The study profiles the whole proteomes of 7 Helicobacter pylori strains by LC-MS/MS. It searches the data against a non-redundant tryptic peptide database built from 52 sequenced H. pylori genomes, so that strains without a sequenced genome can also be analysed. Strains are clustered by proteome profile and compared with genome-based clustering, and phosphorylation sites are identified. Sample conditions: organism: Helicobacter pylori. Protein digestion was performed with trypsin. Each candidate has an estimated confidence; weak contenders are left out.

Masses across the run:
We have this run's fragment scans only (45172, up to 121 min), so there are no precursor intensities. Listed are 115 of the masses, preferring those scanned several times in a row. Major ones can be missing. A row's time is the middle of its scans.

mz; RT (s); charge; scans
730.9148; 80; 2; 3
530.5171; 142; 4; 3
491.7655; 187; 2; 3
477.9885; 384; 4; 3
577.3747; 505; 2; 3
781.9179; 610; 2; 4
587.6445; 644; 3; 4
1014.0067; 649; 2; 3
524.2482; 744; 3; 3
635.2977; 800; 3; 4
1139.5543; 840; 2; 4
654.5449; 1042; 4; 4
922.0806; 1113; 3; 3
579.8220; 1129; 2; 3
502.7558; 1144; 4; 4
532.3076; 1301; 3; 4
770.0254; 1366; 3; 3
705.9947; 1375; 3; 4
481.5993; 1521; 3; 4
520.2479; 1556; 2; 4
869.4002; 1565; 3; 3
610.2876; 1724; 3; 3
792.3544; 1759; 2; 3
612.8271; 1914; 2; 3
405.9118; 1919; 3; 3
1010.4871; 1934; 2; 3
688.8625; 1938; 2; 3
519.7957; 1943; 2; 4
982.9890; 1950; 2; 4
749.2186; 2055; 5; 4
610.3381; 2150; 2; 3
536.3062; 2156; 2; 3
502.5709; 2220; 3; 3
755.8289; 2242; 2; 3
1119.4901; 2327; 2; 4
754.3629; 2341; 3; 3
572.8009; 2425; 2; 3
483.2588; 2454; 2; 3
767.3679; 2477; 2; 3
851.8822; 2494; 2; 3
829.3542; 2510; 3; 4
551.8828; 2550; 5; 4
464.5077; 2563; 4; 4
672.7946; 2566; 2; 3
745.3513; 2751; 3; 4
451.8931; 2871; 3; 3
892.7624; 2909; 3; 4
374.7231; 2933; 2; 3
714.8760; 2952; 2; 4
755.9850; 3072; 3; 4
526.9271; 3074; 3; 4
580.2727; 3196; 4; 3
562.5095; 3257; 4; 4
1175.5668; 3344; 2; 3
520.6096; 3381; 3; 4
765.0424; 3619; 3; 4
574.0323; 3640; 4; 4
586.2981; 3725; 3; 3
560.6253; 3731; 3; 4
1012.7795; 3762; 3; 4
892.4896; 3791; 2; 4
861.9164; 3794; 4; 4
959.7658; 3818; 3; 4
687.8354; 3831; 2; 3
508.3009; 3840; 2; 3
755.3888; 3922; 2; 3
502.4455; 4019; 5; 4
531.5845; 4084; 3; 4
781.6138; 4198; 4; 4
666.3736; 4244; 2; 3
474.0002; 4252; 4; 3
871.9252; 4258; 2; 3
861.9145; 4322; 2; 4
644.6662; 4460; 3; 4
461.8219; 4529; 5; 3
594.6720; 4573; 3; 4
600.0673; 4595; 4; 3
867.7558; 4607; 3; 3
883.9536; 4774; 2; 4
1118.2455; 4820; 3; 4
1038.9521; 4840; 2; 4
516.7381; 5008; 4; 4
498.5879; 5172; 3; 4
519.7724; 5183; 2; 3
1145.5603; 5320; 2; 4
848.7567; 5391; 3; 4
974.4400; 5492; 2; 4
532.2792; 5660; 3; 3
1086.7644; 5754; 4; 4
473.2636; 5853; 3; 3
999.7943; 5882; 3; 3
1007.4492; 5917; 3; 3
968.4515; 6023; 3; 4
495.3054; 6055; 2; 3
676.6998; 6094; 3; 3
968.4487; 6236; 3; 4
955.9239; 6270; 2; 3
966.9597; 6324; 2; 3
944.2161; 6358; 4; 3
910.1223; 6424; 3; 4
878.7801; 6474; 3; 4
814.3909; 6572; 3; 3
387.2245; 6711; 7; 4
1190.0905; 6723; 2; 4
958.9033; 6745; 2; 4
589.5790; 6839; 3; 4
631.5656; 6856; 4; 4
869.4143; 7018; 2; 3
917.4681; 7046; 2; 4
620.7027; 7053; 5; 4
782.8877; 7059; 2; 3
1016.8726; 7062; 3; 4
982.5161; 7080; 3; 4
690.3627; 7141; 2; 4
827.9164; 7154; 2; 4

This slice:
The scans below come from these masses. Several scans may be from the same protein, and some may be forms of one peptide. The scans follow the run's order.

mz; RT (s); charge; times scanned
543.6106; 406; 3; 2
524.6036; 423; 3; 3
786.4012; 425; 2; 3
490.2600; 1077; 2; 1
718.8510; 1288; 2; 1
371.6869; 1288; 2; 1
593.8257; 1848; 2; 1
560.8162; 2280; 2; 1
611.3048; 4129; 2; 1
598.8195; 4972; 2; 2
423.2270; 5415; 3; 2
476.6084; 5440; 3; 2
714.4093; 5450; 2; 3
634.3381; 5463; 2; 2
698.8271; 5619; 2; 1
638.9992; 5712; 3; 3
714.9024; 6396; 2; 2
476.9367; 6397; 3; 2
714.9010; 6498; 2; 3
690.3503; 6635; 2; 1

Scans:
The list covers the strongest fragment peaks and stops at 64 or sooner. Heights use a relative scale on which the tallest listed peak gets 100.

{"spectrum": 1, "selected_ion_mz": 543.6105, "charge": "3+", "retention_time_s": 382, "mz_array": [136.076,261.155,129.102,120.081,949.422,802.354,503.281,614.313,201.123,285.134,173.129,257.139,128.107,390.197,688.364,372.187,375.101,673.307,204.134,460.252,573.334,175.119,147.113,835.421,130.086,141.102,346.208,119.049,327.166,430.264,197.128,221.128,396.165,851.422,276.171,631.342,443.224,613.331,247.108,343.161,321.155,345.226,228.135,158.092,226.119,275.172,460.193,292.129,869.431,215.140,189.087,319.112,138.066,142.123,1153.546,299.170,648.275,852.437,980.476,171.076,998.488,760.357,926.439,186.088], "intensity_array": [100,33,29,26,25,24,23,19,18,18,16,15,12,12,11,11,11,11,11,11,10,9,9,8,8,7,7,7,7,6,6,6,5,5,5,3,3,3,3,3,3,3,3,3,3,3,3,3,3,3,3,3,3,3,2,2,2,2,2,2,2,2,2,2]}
Peptide: VTFKEETYQLE[+57.0215]GK, 70%
Fragment annotation:
* 136.076 = imm Y
* 129.102 = y(1)-H2O
* 120.081 = imm F
* 503.281 = y(4)
* 614.313 = y(5)-NH3
* 201.123 = b(2)
* 173.129 = a(2)
* 390.197 = y(3)
* 372.187 = y(3)-H2O
* 204.134 = y(2)
* 147.113 = y(1)
* 835.421 = b(7)
* 130.086 = y(1)-NH3
* 276.171 = internal FK
* 631.342 = y(5)
* 613.331 = y(5)-H2O
* 292.129 = internal YQ
* 1153.546 = y(9)
* 980.476 = b(8)-H2O
* 998.488 = b(8)

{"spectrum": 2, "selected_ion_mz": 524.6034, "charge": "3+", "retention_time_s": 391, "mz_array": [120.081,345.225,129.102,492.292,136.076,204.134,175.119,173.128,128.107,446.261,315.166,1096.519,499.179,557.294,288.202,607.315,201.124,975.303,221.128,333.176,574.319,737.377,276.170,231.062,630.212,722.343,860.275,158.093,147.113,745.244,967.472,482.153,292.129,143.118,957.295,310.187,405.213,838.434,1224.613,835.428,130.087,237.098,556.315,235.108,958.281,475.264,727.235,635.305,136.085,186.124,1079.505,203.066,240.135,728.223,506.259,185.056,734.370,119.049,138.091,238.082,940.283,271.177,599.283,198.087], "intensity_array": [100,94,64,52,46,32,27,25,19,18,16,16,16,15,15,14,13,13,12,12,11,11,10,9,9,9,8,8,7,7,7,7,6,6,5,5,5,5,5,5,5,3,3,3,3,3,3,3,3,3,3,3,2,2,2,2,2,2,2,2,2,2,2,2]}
Peptide: VTFKEETYQLEGK, 99%
Fragment annotation:
* 120.081 = imm F
* 129.102 = y(1)-H2O
* 136.076 = imm Y
* 204.134 = y(2)
* 173.128 = a(2)
* 446.261 = y(4)
* 315.166 = y(3)-H2O
* 1096.519 = y(9)
* 557.294 = y(5)-NH3
* 201.124 = b(2)
* 333.176 = y(3)
* 574.319 = y(5)
* 737.377 = y(6)
* 276.170 = internal FK
* 147.113 = y(1)
* 967.472 = y(8)
* 292.129 = internal YQ
* 405.213 = internal FKE
* 838.434 = y(7)
* 1224.613 = y(10)
* 835.428 = b(7)
* 130.087 = y(1)-NH3
* 556.315 = y(5)-H2O
* 186.124 = y(2)-H2O
* 506.259 = internal TFKE
* 734.370 = b(6)

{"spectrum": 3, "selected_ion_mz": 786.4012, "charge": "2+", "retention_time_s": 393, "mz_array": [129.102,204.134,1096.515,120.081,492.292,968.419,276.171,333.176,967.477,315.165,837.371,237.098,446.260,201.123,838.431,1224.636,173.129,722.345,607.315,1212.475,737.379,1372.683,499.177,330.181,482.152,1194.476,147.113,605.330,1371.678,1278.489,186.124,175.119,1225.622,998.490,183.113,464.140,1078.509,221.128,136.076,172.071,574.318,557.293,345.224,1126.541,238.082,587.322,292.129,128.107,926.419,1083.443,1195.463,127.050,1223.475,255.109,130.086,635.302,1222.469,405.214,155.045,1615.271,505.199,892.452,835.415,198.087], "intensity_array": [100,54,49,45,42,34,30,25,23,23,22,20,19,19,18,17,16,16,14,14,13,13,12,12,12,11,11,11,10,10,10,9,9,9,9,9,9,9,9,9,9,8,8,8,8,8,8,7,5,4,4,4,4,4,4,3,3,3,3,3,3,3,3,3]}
Same neutral mass as scan 2, at another charge and at about the same time. Shared peaks include scan 2's y(2), y(3), y(4), y(5), y(6), y(7), y(8) and y(9).
Peptide: VTFKEETYQLEGK, 99%
Fragment annotation:
* 129.102 = y(1)-H2O
* 204.134 = y(2)
* 1096.515 = y(9)
* 120.081 = imm F
* 276.171 = internal FK
* 333.176 = y(3)
* 967.477 = y(8)
* 315.165 = y(3)-H2O
* 446.260 = y(4)
* 201.123 = b(2)
* 838.431 = y(7)
* 173.129 = a(2)
* 737.379 = y(6)
* 1372.683 = y(11) isotope
* 330.181 = b(3)-H2O
* 147.113 = y(1)
* 605.330 = b(5)
* 1371.678 = y(11)
* 186.124 = y(2)-H2O
* 998.490 = b(8)
* 183.113 = b(2)-H2O
* 1078.509 = y(9)-H2O
* 136.076 = imm Y
* 574.318 = y(5)
* 557.293 = y(5)-NH3
* 1126.541 = b(9)
* 587.322 = b(5)-H2O
* 292.129 = internal YQ
* 130.086 = y(1)-NH3
* 405.214 = internal FKE
* 835.415 = b(7)

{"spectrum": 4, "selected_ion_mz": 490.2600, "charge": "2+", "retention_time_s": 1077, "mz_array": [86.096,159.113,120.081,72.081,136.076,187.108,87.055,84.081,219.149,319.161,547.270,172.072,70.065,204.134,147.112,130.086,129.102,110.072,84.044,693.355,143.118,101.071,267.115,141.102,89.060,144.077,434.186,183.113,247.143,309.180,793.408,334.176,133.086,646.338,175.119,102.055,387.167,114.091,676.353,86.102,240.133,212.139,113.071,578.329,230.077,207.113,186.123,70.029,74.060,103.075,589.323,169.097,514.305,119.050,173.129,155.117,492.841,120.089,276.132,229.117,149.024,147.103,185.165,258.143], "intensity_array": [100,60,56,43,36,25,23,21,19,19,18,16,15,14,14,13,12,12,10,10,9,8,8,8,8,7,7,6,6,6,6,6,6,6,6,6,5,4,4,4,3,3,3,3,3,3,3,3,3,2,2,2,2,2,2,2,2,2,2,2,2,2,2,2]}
Peptide: SVFVLDD[+57.0215]K, 75%
Fragment annotation:
* 86.096 = imm L/I
* 159.113 = a(2)
* 120.081 = imm F
* 72.081 = imm V
* 187.108 = b(2)
* 84.081 = imm K-NH3
* 219.149 = internal VF-CO
* 319.161 = y(2)
* 547.270 = y(4)
* 147.112 = y(1)
* 130.086 = y(1)-NH3
* 129.102 = y(1)-H2O
* 434.186 = y(3)
* 247.143 = internal VF
* 793.408 = y(6)
* 334.176 = b(3)
* 646.338 = y(5)
* 169.097 = b(2)-H2O
* 229.117 = internal LD

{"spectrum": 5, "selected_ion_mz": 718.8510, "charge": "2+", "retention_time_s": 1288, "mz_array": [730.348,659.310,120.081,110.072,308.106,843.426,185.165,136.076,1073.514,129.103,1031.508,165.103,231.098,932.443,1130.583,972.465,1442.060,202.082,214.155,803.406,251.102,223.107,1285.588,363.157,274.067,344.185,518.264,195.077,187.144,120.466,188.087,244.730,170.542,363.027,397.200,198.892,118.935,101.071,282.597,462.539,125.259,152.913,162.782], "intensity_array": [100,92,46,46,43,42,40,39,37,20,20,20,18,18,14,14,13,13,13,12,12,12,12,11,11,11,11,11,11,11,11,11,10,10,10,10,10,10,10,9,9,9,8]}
Peptide: YSITEIAPTNRGD, 90%
Fragment annotation:
* 730.348 = y(7)
* 659.310 = y(6)
* 843.426 = y(8)
* 136.076 = imm Y
* 1073.514 = y(10)
* 972.465 = y(9)
* 251.102 = b(2)
* 223.107 = a(2)

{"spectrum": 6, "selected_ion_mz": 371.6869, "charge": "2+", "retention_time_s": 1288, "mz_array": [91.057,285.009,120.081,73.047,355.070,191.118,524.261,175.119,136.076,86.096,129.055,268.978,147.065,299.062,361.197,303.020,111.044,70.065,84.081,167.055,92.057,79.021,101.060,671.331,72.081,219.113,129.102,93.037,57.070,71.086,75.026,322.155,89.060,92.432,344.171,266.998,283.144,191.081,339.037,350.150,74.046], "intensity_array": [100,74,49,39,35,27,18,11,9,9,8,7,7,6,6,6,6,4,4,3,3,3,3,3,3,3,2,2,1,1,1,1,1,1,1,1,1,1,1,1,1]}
Peptide: no confident match

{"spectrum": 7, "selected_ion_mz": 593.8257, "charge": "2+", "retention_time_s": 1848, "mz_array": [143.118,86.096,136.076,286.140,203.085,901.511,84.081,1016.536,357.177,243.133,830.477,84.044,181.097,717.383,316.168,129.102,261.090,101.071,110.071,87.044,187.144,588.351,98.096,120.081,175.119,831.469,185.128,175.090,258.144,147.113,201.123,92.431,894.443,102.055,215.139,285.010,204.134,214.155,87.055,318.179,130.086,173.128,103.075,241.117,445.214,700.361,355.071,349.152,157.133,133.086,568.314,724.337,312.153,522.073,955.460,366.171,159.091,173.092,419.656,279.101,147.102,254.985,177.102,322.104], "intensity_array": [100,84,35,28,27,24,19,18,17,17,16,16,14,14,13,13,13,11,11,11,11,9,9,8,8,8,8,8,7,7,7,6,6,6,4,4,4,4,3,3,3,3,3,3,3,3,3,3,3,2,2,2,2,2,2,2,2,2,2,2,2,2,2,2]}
Peptide: GIDAPISSSAIR, 80% or GIDAIPSSSAIR, 10%
Fragment annotation for the leading candidate:
* 143.118 = a(2)
* 86.096 = imm L/I
* 286.140 = b(3)
* 901.511 = y(9)
* 1016.536 = y(10)
* 357.177 = b(4)
* 830.477 = y(8)
* 175.119 = y(1)
* 185.128 = internal AI
* 258.144 = a(3)
* 201.123 = internal IS
* 173.128 = internal IS-CO
* 157.133 = internal AI-CO

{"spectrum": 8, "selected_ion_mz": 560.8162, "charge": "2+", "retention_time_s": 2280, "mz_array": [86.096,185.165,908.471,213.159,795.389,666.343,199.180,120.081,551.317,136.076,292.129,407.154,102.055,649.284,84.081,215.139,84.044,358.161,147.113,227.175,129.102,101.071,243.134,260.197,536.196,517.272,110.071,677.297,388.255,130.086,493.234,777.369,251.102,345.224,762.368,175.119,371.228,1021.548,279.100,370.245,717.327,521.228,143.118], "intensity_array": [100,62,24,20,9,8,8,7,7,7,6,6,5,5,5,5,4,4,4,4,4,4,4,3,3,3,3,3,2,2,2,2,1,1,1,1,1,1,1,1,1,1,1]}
Peptide: VLLSD[+57.0215]FEIK, 60% or VLLSDFE[+57.0215]IK, 10%
Fragment annotation for the leading candidate:
* 86.096 = imm L/I
* 185.165 = a(2)
* 908.471 = y(7)
* 213.159 = b(2)
* 795.389 = y(6)
* 199.180 = internal LL-CO
* 120.081 = imm F
* 407.154 = internal SD[+57.0215]F
* 102.055 = imm E
* 84.081 = imm K-NH3
* 215.139 = internal EI-CO
* 84.044 = imm E-H2O
* 147.113 = y(1)
* 227.175 = internal LL
* 129.102 = y(1)-H2O
* 243.134 = internal EI
* 260.197 = y(2)
* 536.196 = internal SD[+57.0215]FE
* 130.086 = y(1)-NH3
* 371.228 = y(3)-H2O
* 1021.548 = y(8)

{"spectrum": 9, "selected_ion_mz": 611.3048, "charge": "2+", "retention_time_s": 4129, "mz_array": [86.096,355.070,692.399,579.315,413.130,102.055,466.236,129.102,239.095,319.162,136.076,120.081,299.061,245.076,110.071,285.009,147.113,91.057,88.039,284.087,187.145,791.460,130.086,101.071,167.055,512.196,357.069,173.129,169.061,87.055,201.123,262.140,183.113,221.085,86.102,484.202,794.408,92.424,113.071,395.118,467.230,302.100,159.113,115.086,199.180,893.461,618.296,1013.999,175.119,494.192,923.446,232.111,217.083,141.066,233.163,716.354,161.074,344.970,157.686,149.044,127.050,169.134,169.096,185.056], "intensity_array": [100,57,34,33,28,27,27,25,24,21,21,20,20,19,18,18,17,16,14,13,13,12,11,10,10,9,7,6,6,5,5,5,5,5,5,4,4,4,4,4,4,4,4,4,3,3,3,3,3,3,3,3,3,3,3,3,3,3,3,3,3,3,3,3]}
Peptide: EGDEVILFGDK, 99%
Fragment annotation:
* 86.096 = imm L/I
* 692.399 = y(6)
* 579.315 = y(5)
* 413.130 = b(4)-H2O
* 102.055 = a(1)
* 129.102 = y(1)-H2O
* 319.162 = y(3)
* 120.081 = imm F
* 245.076 = internal DE
* 147.113 = y(1)
* 88.039 = imm D
* 284.087 = b(3)-H2O
* 791.460 = y(7)
* 130.086 = y(1)-NH3
* 512.196 = b(5)-H2O
* 169.061 = b(2)-H2O
* 262.140 = y(2)
* 302.100 = b(3)
* 217.083 = internal DE-CO

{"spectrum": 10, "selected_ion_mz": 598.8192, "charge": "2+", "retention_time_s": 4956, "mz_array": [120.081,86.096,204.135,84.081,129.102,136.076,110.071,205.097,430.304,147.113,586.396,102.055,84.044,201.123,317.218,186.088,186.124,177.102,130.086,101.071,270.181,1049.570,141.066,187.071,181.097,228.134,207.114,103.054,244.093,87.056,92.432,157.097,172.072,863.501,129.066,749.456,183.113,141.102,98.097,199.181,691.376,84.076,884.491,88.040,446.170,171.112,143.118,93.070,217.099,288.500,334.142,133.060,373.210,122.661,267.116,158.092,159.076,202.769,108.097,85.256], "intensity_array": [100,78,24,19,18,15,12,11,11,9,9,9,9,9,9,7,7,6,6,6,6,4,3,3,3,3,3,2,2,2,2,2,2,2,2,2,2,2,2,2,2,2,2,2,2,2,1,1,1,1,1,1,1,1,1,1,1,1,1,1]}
Peptide: FGENYGVLLGK, 99%
Fragment annotation:
* 120.081 = imm F
* 86.096 = imm L/I
* 204.135 = y(2)
* 84.081 = imm K-NH3
* 129.102 = y(1)-H2O
* 136.076 = imm Y
* 205.097 = b(2)
* 430.304 = y(4)
* 147.113 = y(1)
* 586.396 = y(6)
* 102.055 = imm E
* 84.044 = imm E-H2O
* 317.218 = y(3)
* 186.124 = y(2)-H2O
* 177.102 = a(2)
* 130.086 = y(1)-NH3
* 270.181 = internal GVL
* 1049.570 = y(10)
* 187.071 = internal GE
* 244.093 = internal EN
* 87.056 = imm N
* 157.097 = internal GV
* 863.501 = y(8)
* 749.456 = y(7)
* 171.112 = internal LG
* 143.118 = internal LG-CO
* 334.142 = b(3)
* 159.076 = internal GE-CO

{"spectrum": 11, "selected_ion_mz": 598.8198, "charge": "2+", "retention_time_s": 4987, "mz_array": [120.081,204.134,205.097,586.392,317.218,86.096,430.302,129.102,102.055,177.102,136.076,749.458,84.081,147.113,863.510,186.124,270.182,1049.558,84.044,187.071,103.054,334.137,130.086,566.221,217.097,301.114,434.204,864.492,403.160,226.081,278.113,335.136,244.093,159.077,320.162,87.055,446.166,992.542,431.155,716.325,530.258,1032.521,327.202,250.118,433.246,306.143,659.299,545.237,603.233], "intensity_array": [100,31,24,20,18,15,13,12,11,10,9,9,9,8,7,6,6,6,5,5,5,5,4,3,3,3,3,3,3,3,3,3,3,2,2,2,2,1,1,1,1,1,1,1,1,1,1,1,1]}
Same precursor as scan 10. Shared peaks include scan 10's b(3), y(1), y(2), y(3), y(4), y(6), y(7) and y(10).
Peptide: FGENYGVLLGK, 99%
Fragment annotation:
* 120.081 = imm F
* 204.134 = y(2)
* 205.097 = b(2)
* 586.392 = y(6)
* 317.218 = y(3)
* 86.096 = imm L/I
* 430.302 = y(4)
* 129.102 = y(1)-H2O
* 102.055 = imm E
* 177.102 = a(2)
* 136.076 = imm Y
* 749.458 = y(7)
* 84.081 = imm K-NH3
* 147.113 = y(1)
* 186.124 = y(2)-H2O
* 270.182 = internal GVL
* 1049.558 = y(10)
* 84.044 = imm E-H2O
* 187.071 = internal GE
* 334.137 = b(3)
* 130.086 = y(1)-NH3
* 301.114 = internal GEN
* 434.204 = internal NYGV
* 226.081 = internal EN-H2O
* 278.113 = internal NY
* 335.136 = internal NYG
* 244.093 = internal EN
* 159.077 = internal GE-CO
* 320.162 = internal YGV
* 87.055 = imm N
* 992.542 = y(9)
* 431.155 = b(4)-NH3
* 1032.521 = b(10)-H2O
* 250.118 = internal NY-CO
* 433.246 = internal YGVL
* 306.143 = a(3)

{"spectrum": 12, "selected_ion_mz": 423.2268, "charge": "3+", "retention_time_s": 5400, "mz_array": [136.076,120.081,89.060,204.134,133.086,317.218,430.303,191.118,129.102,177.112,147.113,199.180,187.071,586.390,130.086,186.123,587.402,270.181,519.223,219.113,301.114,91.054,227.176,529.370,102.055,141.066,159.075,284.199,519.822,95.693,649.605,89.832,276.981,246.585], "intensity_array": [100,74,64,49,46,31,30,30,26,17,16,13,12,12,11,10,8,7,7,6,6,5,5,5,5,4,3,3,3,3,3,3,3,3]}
Against scan 11, this peptide measures about 71.03 Da heavier. The peaks in common include scan 11's y(1), y(2), y(3), y(4) and y(6).
Peptide: AFGENYGVLLGK, 99%
Fragment annotation:
* 136.076 = imm Y
* 120.081 = imm F
* 204.134 = y(2)
* 317.218 = y(3)
* 430.303 = y(4)
* 191.118 = a(2)
* 129.102 = y(1)-H2O
* 147.113 = y(1)
* 199.180 = internal LL-CO
* 187.071 = internal GE
* 586.390 = y(6)
* 130.086 = y(1)-NH3
* 186.123 = y(2)-H2O
* 270.181 = internal GVL
* 519.223 = b(5)
* 219.113 = b(2)
* 301.114 = internal GEN
* 227.176 = internal LL
* 529.370 = y(5)
* 102.055 = imm E
* 159.075 = internal GE-CO
* 284.199 = internal LLG

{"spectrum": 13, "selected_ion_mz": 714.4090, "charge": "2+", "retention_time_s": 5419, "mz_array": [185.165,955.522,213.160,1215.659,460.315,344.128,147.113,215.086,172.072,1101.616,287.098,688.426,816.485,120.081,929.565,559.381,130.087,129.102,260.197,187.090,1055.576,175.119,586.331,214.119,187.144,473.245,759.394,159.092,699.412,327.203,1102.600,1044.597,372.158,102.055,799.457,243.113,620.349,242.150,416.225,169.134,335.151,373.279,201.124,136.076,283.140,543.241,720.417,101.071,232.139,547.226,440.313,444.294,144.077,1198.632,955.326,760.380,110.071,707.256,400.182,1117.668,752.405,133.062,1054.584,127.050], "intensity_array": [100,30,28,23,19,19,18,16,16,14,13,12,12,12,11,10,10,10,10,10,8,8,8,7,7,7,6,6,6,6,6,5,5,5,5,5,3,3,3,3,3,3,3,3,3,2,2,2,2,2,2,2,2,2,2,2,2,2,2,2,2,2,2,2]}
Peptide: LVNGDLQEVSLLK, 99%
Fragment annotation:
* 185.165 = a(2)
* 213.160 = b(2)
* 1215.659 = y(11)
* 460.315 = y(4)
* 147.113 = y(1)
* 172.072 = internal NG
* 1101.616 = y(10)
* 287.098 = internal NGD
* 688.426 = y(6)
* 816.485 = y(7)
* 929.565 = y(8)
* 559.381 = y(5)
* 130.087 = y(1)-NH3
* 129.102 = y(1)-H2O
* 260.197 = y(2)
* 214.119 = internal VN
* 327.203 = b(3)
* 1044.597 = y(9)
* 102.055 = imm E
* 799.457 = y(7)-NH3
* 242.150 = internal LQ
* 373.279 = y(3)
* 201.124 = internal SL
* 101.071 = imm Q
* 144.077 = internal NG-CO
* 1198.632 = y(11)-NH3
* 400.182 = internal NGDL

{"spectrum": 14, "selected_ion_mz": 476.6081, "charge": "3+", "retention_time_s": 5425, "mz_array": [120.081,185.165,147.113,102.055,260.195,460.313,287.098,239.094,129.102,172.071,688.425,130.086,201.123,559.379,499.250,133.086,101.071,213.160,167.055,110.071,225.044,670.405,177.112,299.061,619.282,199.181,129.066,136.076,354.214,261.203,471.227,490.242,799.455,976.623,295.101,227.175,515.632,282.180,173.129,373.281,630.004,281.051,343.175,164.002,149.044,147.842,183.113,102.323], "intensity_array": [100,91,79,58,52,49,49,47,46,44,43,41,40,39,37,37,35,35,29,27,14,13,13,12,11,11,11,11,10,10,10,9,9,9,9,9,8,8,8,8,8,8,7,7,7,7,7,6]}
The same neutral mass as scan 13, at another charge and at about the same time. The peaks in common include that scan's b(2), y(1), y(2), y(3), y(4), y(5) and y(6).
Peptide: LVNGDLQEVSLLK, 99%
Fragment annotation:
* 185.165 = a(2)
* 147.113 = y(1)
* 102.055 = imm E
* 260.195 = y(2)
* 460.313 = y(4)
* 287.098 = internal NGD
* 129.102 = y(1)-H2O
* 688.425 = y(6)
* 130.086 = y(1)-NH3
* 559.379 = y(5)
* 499.250 = b(5)
* 101.071 = imm Q
* 213.160 = b(2)
* 799.455 = y(7)-NH3
* 373.281 = y(3)

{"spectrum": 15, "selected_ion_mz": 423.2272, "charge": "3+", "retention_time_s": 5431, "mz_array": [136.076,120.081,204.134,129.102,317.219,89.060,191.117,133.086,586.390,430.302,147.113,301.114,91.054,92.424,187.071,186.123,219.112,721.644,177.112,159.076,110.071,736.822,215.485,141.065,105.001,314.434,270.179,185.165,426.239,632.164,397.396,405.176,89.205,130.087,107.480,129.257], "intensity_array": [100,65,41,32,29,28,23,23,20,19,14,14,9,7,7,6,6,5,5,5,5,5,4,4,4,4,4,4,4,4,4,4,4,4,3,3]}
Same precursor as scan 12. Shared peaks include scan 12's b(2), y(1), y(2), y(3), y(4) and y(6).
Peptide: AFGENYGVLLGK, 99%
Fragment annotation:
* 136.076 = imm Y
* 120.081 = imm F
* 204.134 = y(2)
* 129.102 = y(1)-H2O
* 317.219 = y(3)
* 191.117 = a(2)
* 586.390 = y(6)
* 430.302 = y(4)
* 147.113 = y(1)
* 301.114 = internal GEN
* 187.071 = internal GE
* 186.123 = y(2)-H2O
* 219.112 = b(2)
* 159.076 = internal GE-CO
* 270.179 = internal GVL
* 405.176 = b(4)
* 130.087 = y(1)-NH3

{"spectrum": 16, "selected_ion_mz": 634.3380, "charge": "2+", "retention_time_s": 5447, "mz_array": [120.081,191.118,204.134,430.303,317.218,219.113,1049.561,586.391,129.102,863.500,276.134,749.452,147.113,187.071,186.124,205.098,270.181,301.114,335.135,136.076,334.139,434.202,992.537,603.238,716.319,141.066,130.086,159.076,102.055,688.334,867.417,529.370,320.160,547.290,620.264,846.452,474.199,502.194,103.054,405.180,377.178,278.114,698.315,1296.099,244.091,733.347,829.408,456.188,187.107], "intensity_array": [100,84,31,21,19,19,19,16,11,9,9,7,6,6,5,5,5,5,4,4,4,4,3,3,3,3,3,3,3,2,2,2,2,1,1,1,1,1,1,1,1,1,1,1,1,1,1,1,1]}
The same neutral mass as scan 15, in a different charge state and at about the same time. Shared peaks include scan 15's b(2), b(4), y(1), y(2), y(3), y(4) and y(6).
Peptide: AFGENYGVLLGK, 99%
Fragment annotation:
* 120.081 = imm F
* 191.118 = a(2)
* 204.134 = y(2)
* 430.303 = y(4)
* 317.218 = y(3)
* 219.113 = b(2)
* 1049.561 = y(10)
* 586.391 = y(6)
* 129.102 = y(1)-H2O
* 863.500 = y(8)
* 276.134 = b(3)
* 749.452 = y(7)
* 147.113 = y(1)
* 187.071 = internal GE
* 186.124 = y(2)-H2O
* 205.098 = internal FG
* 270.181 = internal GVL
* 301.114 = internal GEN
* 335.135 = internal NYG
* 136.076 = imm Y
* 334.139 = internal FGE
* 434.202 = internal NYGV
* 992.537 = y(9)
* 130.086 = y(1)-NH3
* 159.076 = internal GE-CO
* 102.055 = imm E
* 529.370 = y(5)
* 320.160 = internal YGV
* 502.194 = b(5)-NH3
* 405.180 = b(4)
* 278.114 = internal NY
* 244.091 = internal EN
* 187.107 = y(2)-NH3

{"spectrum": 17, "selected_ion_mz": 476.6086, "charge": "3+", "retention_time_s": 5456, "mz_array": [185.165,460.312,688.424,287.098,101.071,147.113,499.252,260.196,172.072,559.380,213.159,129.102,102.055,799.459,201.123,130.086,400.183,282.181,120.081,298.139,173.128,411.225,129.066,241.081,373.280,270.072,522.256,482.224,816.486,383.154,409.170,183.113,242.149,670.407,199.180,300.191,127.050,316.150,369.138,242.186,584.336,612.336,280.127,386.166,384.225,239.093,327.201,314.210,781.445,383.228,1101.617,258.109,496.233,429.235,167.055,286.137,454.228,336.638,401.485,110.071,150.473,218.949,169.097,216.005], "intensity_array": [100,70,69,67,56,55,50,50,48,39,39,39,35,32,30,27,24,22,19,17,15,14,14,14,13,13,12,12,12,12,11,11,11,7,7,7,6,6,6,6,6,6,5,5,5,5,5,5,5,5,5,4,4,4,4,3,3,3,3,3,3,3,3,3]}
The same neutral mass as scan 13, at another charge. Shared peaks include scan 13's y(1), y(2), y(3), y(4), y(5), y(6), y(7) and y(10).
Peptide: LVNGDLQEVSLLK, 99%
Fragment annotation:
* 185.165 = a(2)
* 460.312 = y(4)
* 688.424 = y(6)
* 287.098 = internal NGD
* 101.071 = imm Q
* 147.113 = y(1)
* 499.252 = b(5)
* 260.196 = y(2)
* 172.072 = internal NG
* 559.380 = y(5)
* 213.159 = b(2)
* 129.102 = y(1)-H2O
* 102.055 = imm E
* 799.459 = y(7)-NH3
* 201.123 = internal SL
* 130.086 = y(1)-NH3
* 400.183 = internal NGDL
* 282.181 = internal VSL-H2O
* 298.139 = internal EVS-H2O
* 173.128 = internal SL-CO
* 373.280 = y(3)
* 482.224 = b(5)-NH3
* 816.486 = y(7)
* 183.113 = internal SL-H2O
* 242.149 = internal LQ
* 670.407 = y(6)-H2O
* 300.191 = internal VSL
* 316.150 = internal EVS
* 242.186 = y(2)-H2O
* 584.336 = a(6)
* 612.336 = b(6)
* 386.166 = internal VNGD
* 384.225 = b(4)
* 327.201 = b(3)
* 314.210 = internal SLL
* 1101.617 = y(10)
* 258.109 = internal QE
* 429.235 = internal EVSL

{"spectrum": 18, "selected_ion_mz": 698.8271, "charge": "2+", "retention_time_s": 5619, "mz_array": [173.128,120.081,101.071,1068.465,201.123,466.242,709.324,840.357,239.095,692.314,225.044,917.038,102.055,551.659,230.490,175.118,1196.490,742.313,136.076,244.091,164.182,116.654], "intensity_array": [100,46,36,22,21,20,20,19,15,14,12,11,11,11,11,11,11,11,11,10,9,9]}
Peptide: SIQDLMQDYQR, 99%
Fragment annotation:
* 173.128 = a(2)
* 101.071 = imm Q
* 1068.465 = y(8)
* 201.123 = b(2)
* 466.242 = y(3)
* 709.324 = y(5)
* 840.357 = y(6)
* 692.314 = y(5)-NH3
* 175.118 = y(1)
* 136.076 = imm Y
* 244.091 = internal QD

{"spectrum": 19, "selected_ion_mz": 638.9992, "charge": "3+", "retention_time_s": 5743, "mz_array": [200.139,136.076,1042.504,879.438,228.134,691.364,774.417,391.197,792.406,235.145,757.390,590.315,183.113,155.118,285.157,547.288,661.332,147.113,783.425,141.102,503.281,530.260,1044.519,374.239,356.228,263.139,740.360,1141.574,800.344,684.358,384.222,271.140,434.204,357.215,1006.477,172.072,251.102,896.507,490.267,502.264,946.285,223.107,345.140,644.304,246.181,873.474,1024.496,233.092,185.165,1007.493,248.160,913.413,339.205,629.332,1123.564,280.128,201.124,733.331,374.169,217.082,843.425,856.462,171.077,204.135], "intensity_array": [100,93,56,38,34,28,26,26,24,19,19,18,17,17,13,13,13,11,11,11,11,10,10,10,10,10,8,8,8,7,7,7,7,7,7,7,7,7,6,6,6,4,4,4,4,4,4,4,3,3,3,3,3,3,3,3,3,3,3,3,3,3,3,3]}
Peptide: no peptide assigned

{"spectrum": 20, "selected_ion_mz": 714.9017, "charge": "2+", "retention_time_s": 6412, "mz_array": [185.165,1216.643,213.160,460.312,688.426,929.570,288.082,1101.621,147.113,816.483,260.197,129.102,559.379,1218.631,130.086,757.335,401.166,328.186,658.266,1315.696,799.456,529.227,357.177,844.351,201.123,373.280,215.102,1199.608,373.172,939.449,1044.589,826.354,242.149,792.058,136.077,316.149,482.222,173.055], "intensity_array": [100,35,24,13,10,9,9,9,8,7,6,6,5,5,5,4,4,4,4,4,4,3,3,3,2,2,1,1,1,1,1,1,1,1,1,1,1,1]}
Relative to scan 17, the neutral mass is about 0.98 Da heavier. Shared peaks include that scan's y(1), y(2), y(3), y(4), y(5), y(6), y(7) and y(10). Shifted by that mass: scan 17's b(3) to 328.186.
Peptide: LVN[+0.9840]GDLQEVSLLK, 99%
Fragment annotation:
* 185.165 = a(2)
* 1216.643 = y(11)
* 213.160 = b(2)
* 460.312 = y(4)
* 688.426 = y(6)
* 929.570 = y(8)
* 288.082 = internal N[+0.9840]GD
* 1101.621 = y(10)
* 147.113 = y(1)
* 816.483 = y(7)
* 260.197 = y(2)
* 129.102 = y(1)-H2O
* 559.379 = y(5)
* 130.086 = y(1)-NH3
* 401.166 = internal N[+0.9840]GDL
* 328.186 = b(3)
* 1315.696 = y(12)
* 799.456 = y(7)-NH3
* 357.177 = internal DLQ
* 201.123 = internal SL
* 373.280 = y(3)
* 215.102 = internal VN[+0.9840]
* 1199.608 = y(11)-NH3
* 1044.589 = y(9)
* 242.149 = internal LQ
* 316.149 = internal EVS
* 482.222 = b(5)-H2O
* 173.055 = internal N[+0.9840]G

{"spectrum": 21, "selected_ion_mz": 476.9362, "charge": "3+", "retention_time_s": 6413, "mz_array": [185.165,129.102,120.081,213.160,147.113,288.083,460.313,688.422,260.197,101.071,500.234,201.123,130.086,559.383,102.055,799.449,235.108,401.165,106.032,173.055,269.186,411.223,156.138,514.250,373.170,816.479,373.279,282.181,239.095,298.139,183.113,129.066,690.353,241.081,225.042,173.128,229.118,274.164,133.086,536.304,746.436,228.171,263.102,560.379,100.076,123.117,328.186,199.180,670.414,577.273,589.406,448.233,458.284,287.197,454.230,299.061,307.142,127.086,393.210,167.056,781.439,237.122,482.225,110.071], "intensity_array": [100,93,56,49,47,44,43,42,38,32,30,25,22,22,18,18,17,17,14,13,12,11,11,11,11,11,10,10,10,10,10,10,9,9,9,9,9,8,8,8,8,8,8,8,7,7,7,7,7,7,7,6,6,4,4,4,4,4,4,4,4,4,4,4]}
Same neutral mass as scan 20, in a different charge state and at about the same time. Shared peaks include that scan's b(3), y(1), y(2), y(3), y(4), y(5), y(6) and y(7).
Peptide: LVN[+0.9840]GDLQEVSLLK, 98%
Fragment annotation:
* 185.165 = a(2)
* 129.102 = y(1)-H2O
* 213.160 = b(2)
* 147.113 = y(1)
* 288.083 = internal N[+0.9840]GD
* 460.313 = y(4)
* 688.422 = y(6)
* 260.197 = y(2)
* 101.071 = imm Q
* 500.234 = b(5)
* 201.123 = internal SL
* 130.086 = y(1)-NH3
* 559.383 = y(5)
* 102.055 = imm E
* 799.449 = y(7)-NH3
* 401.165 = internal N[+0.9840]GDL
* 173.055 = internal N[+0.9840]G
* 816.479 = y(7)
* 373.279 = y(3)
* 183.113 = internal SL-H2O
* 173.128 = internal SL-CO
* 229.118 = internal DL
* 328.186 = b(3)
* 670.414 = y(6)-H2O
* 482.225 = b(5)-H2O

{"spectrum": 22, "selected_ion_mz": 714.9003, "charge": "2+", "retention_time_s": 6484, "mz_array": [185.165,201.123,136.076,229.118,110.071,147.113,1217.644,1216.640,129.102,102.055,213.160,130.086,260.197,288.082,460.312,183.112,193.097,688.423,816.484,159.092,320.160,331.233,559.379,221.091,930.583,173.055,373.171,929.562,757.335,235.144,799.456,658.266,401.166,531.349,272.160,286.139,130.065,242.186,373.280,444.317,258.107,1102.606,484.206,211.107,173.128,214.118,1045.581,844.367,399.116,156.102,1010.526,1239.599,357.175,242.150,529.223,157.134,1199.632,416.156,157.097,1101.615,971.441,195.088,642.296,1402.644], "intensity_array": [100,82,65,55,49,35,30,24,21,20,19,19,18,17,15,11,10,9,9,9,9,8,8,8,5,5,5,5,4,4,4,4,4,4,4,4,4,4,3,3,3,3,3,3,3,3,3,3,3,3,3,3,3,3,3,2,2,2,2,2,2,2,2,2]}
Same neutral mass as scan 21, at another charge. Recurring here: scan 21's b(2), y(1), y(2), y(3), y(4), y(5), y(6) and y(7).
Peptide: LVN[+0.9840]GDLQEVSLLK, 85%
Fragment annotation:
* 185.165 = a(2)
* 147.113 = y(1)
* 1217.644 = y(11) isotope
* 1216.640 = y(11)
* 129.102 = y(1)-H2O
* 102.055 = imm E
* 213.160 = b(2)
* 130.086 = y(1)-NH3
* 260.197 = y(2)
* 288.082 = internal N[+0.9840]GD
* 460.312 = y(4)
* 688.423 = y(6)
* 816.484 = y(7)
* 559.379 = y(5)
* 929.562 = y(8)
* 799.456 = y(7)-NH3
* 401.166 = internal N[+0.9840]GDL
* 286.139 = internal GDL
* 242.186 = y(2)-H2O
* 373.280 = y(3)
* 357.175 = internal DLQ
* 1101.615 = y(10)

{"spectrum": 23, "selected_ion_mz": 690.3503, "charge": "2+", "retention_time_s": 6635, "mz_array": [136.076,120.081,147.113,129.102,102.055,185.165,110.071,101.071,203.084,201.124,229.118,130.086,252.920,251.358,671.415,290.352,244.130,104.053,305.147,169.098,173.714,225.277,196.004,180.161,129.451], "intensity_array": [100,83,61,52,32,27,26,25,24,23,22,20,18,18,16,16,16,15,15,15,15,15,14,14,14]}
Peptide: no reliable match

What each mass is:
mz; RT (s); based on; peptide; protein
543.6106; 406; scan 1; VTFKEETYQLE[+57.0215]GK (uncertain); tpx, if the peptide is right
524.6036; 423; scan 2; VTFKEETYQLEGK; tpx
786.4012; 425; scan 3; VTFKEETYQLEGK; tpx
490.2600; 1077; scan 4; SVFVLDD[+57.0215]K (uncertain); tpx, if the peptide is right
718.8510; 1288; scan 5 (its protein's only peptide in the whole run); YSITEIAPTNRGD; Competence protein ComB (A0A439BXP6) (rests on one peptide)
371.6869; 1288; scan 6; unknown; -
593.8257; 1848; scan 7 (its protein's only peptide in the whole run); GIDAPISSSAIR (uncertain); nadD, if the peptide is right (rests on one peptide)
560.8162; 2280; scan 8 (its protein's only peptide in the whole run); VLLSD[+57.0215]FEIK (uncertain); nadD, if the peptide is right (rests on one peptide)
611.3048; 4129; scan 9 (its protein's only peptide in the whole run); EGDEVILFGDK; alr (rests on one peptide)
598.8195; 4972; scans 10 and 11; FGENYGVLLGK; tpx
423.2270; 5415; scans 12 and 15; AFGENYGVLLGK; tpx
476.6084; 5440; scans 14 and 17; LVNGDLQEVSLLK; tpx
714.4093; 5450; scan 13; LVNGDLQEVSLLK; tpx
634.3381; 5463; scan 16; AFGENYGVLLGK; tpx
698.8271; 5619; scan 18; SIQDLMQDYQR; Sec-independent protein translocase protein TatB homolog (A0A2A6XEF6)
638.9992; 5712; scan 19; unknown; -
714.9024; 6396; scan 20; LVN[+0.9840]GDLQEVSLLK; tpx
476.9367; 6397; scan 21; LVN[+0.9840]GDLQEVSLLK; tpx
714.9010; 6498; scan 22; LVN[+0.9840]GDLQEVSLLK; tpx
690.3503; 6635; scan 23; unknown; -

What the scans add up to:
- Scans 2, 3, 10, 11, 12, 13, 14, 15, 16, 17, 20, 21 and 22: 4 peptides of Thiol peroxidase (tpx, A0A1Q2P2V8). These scans cover residues 4-16, 29-41 and 112-123 of its 166 residues. Scans 1 and 4 may belong here too.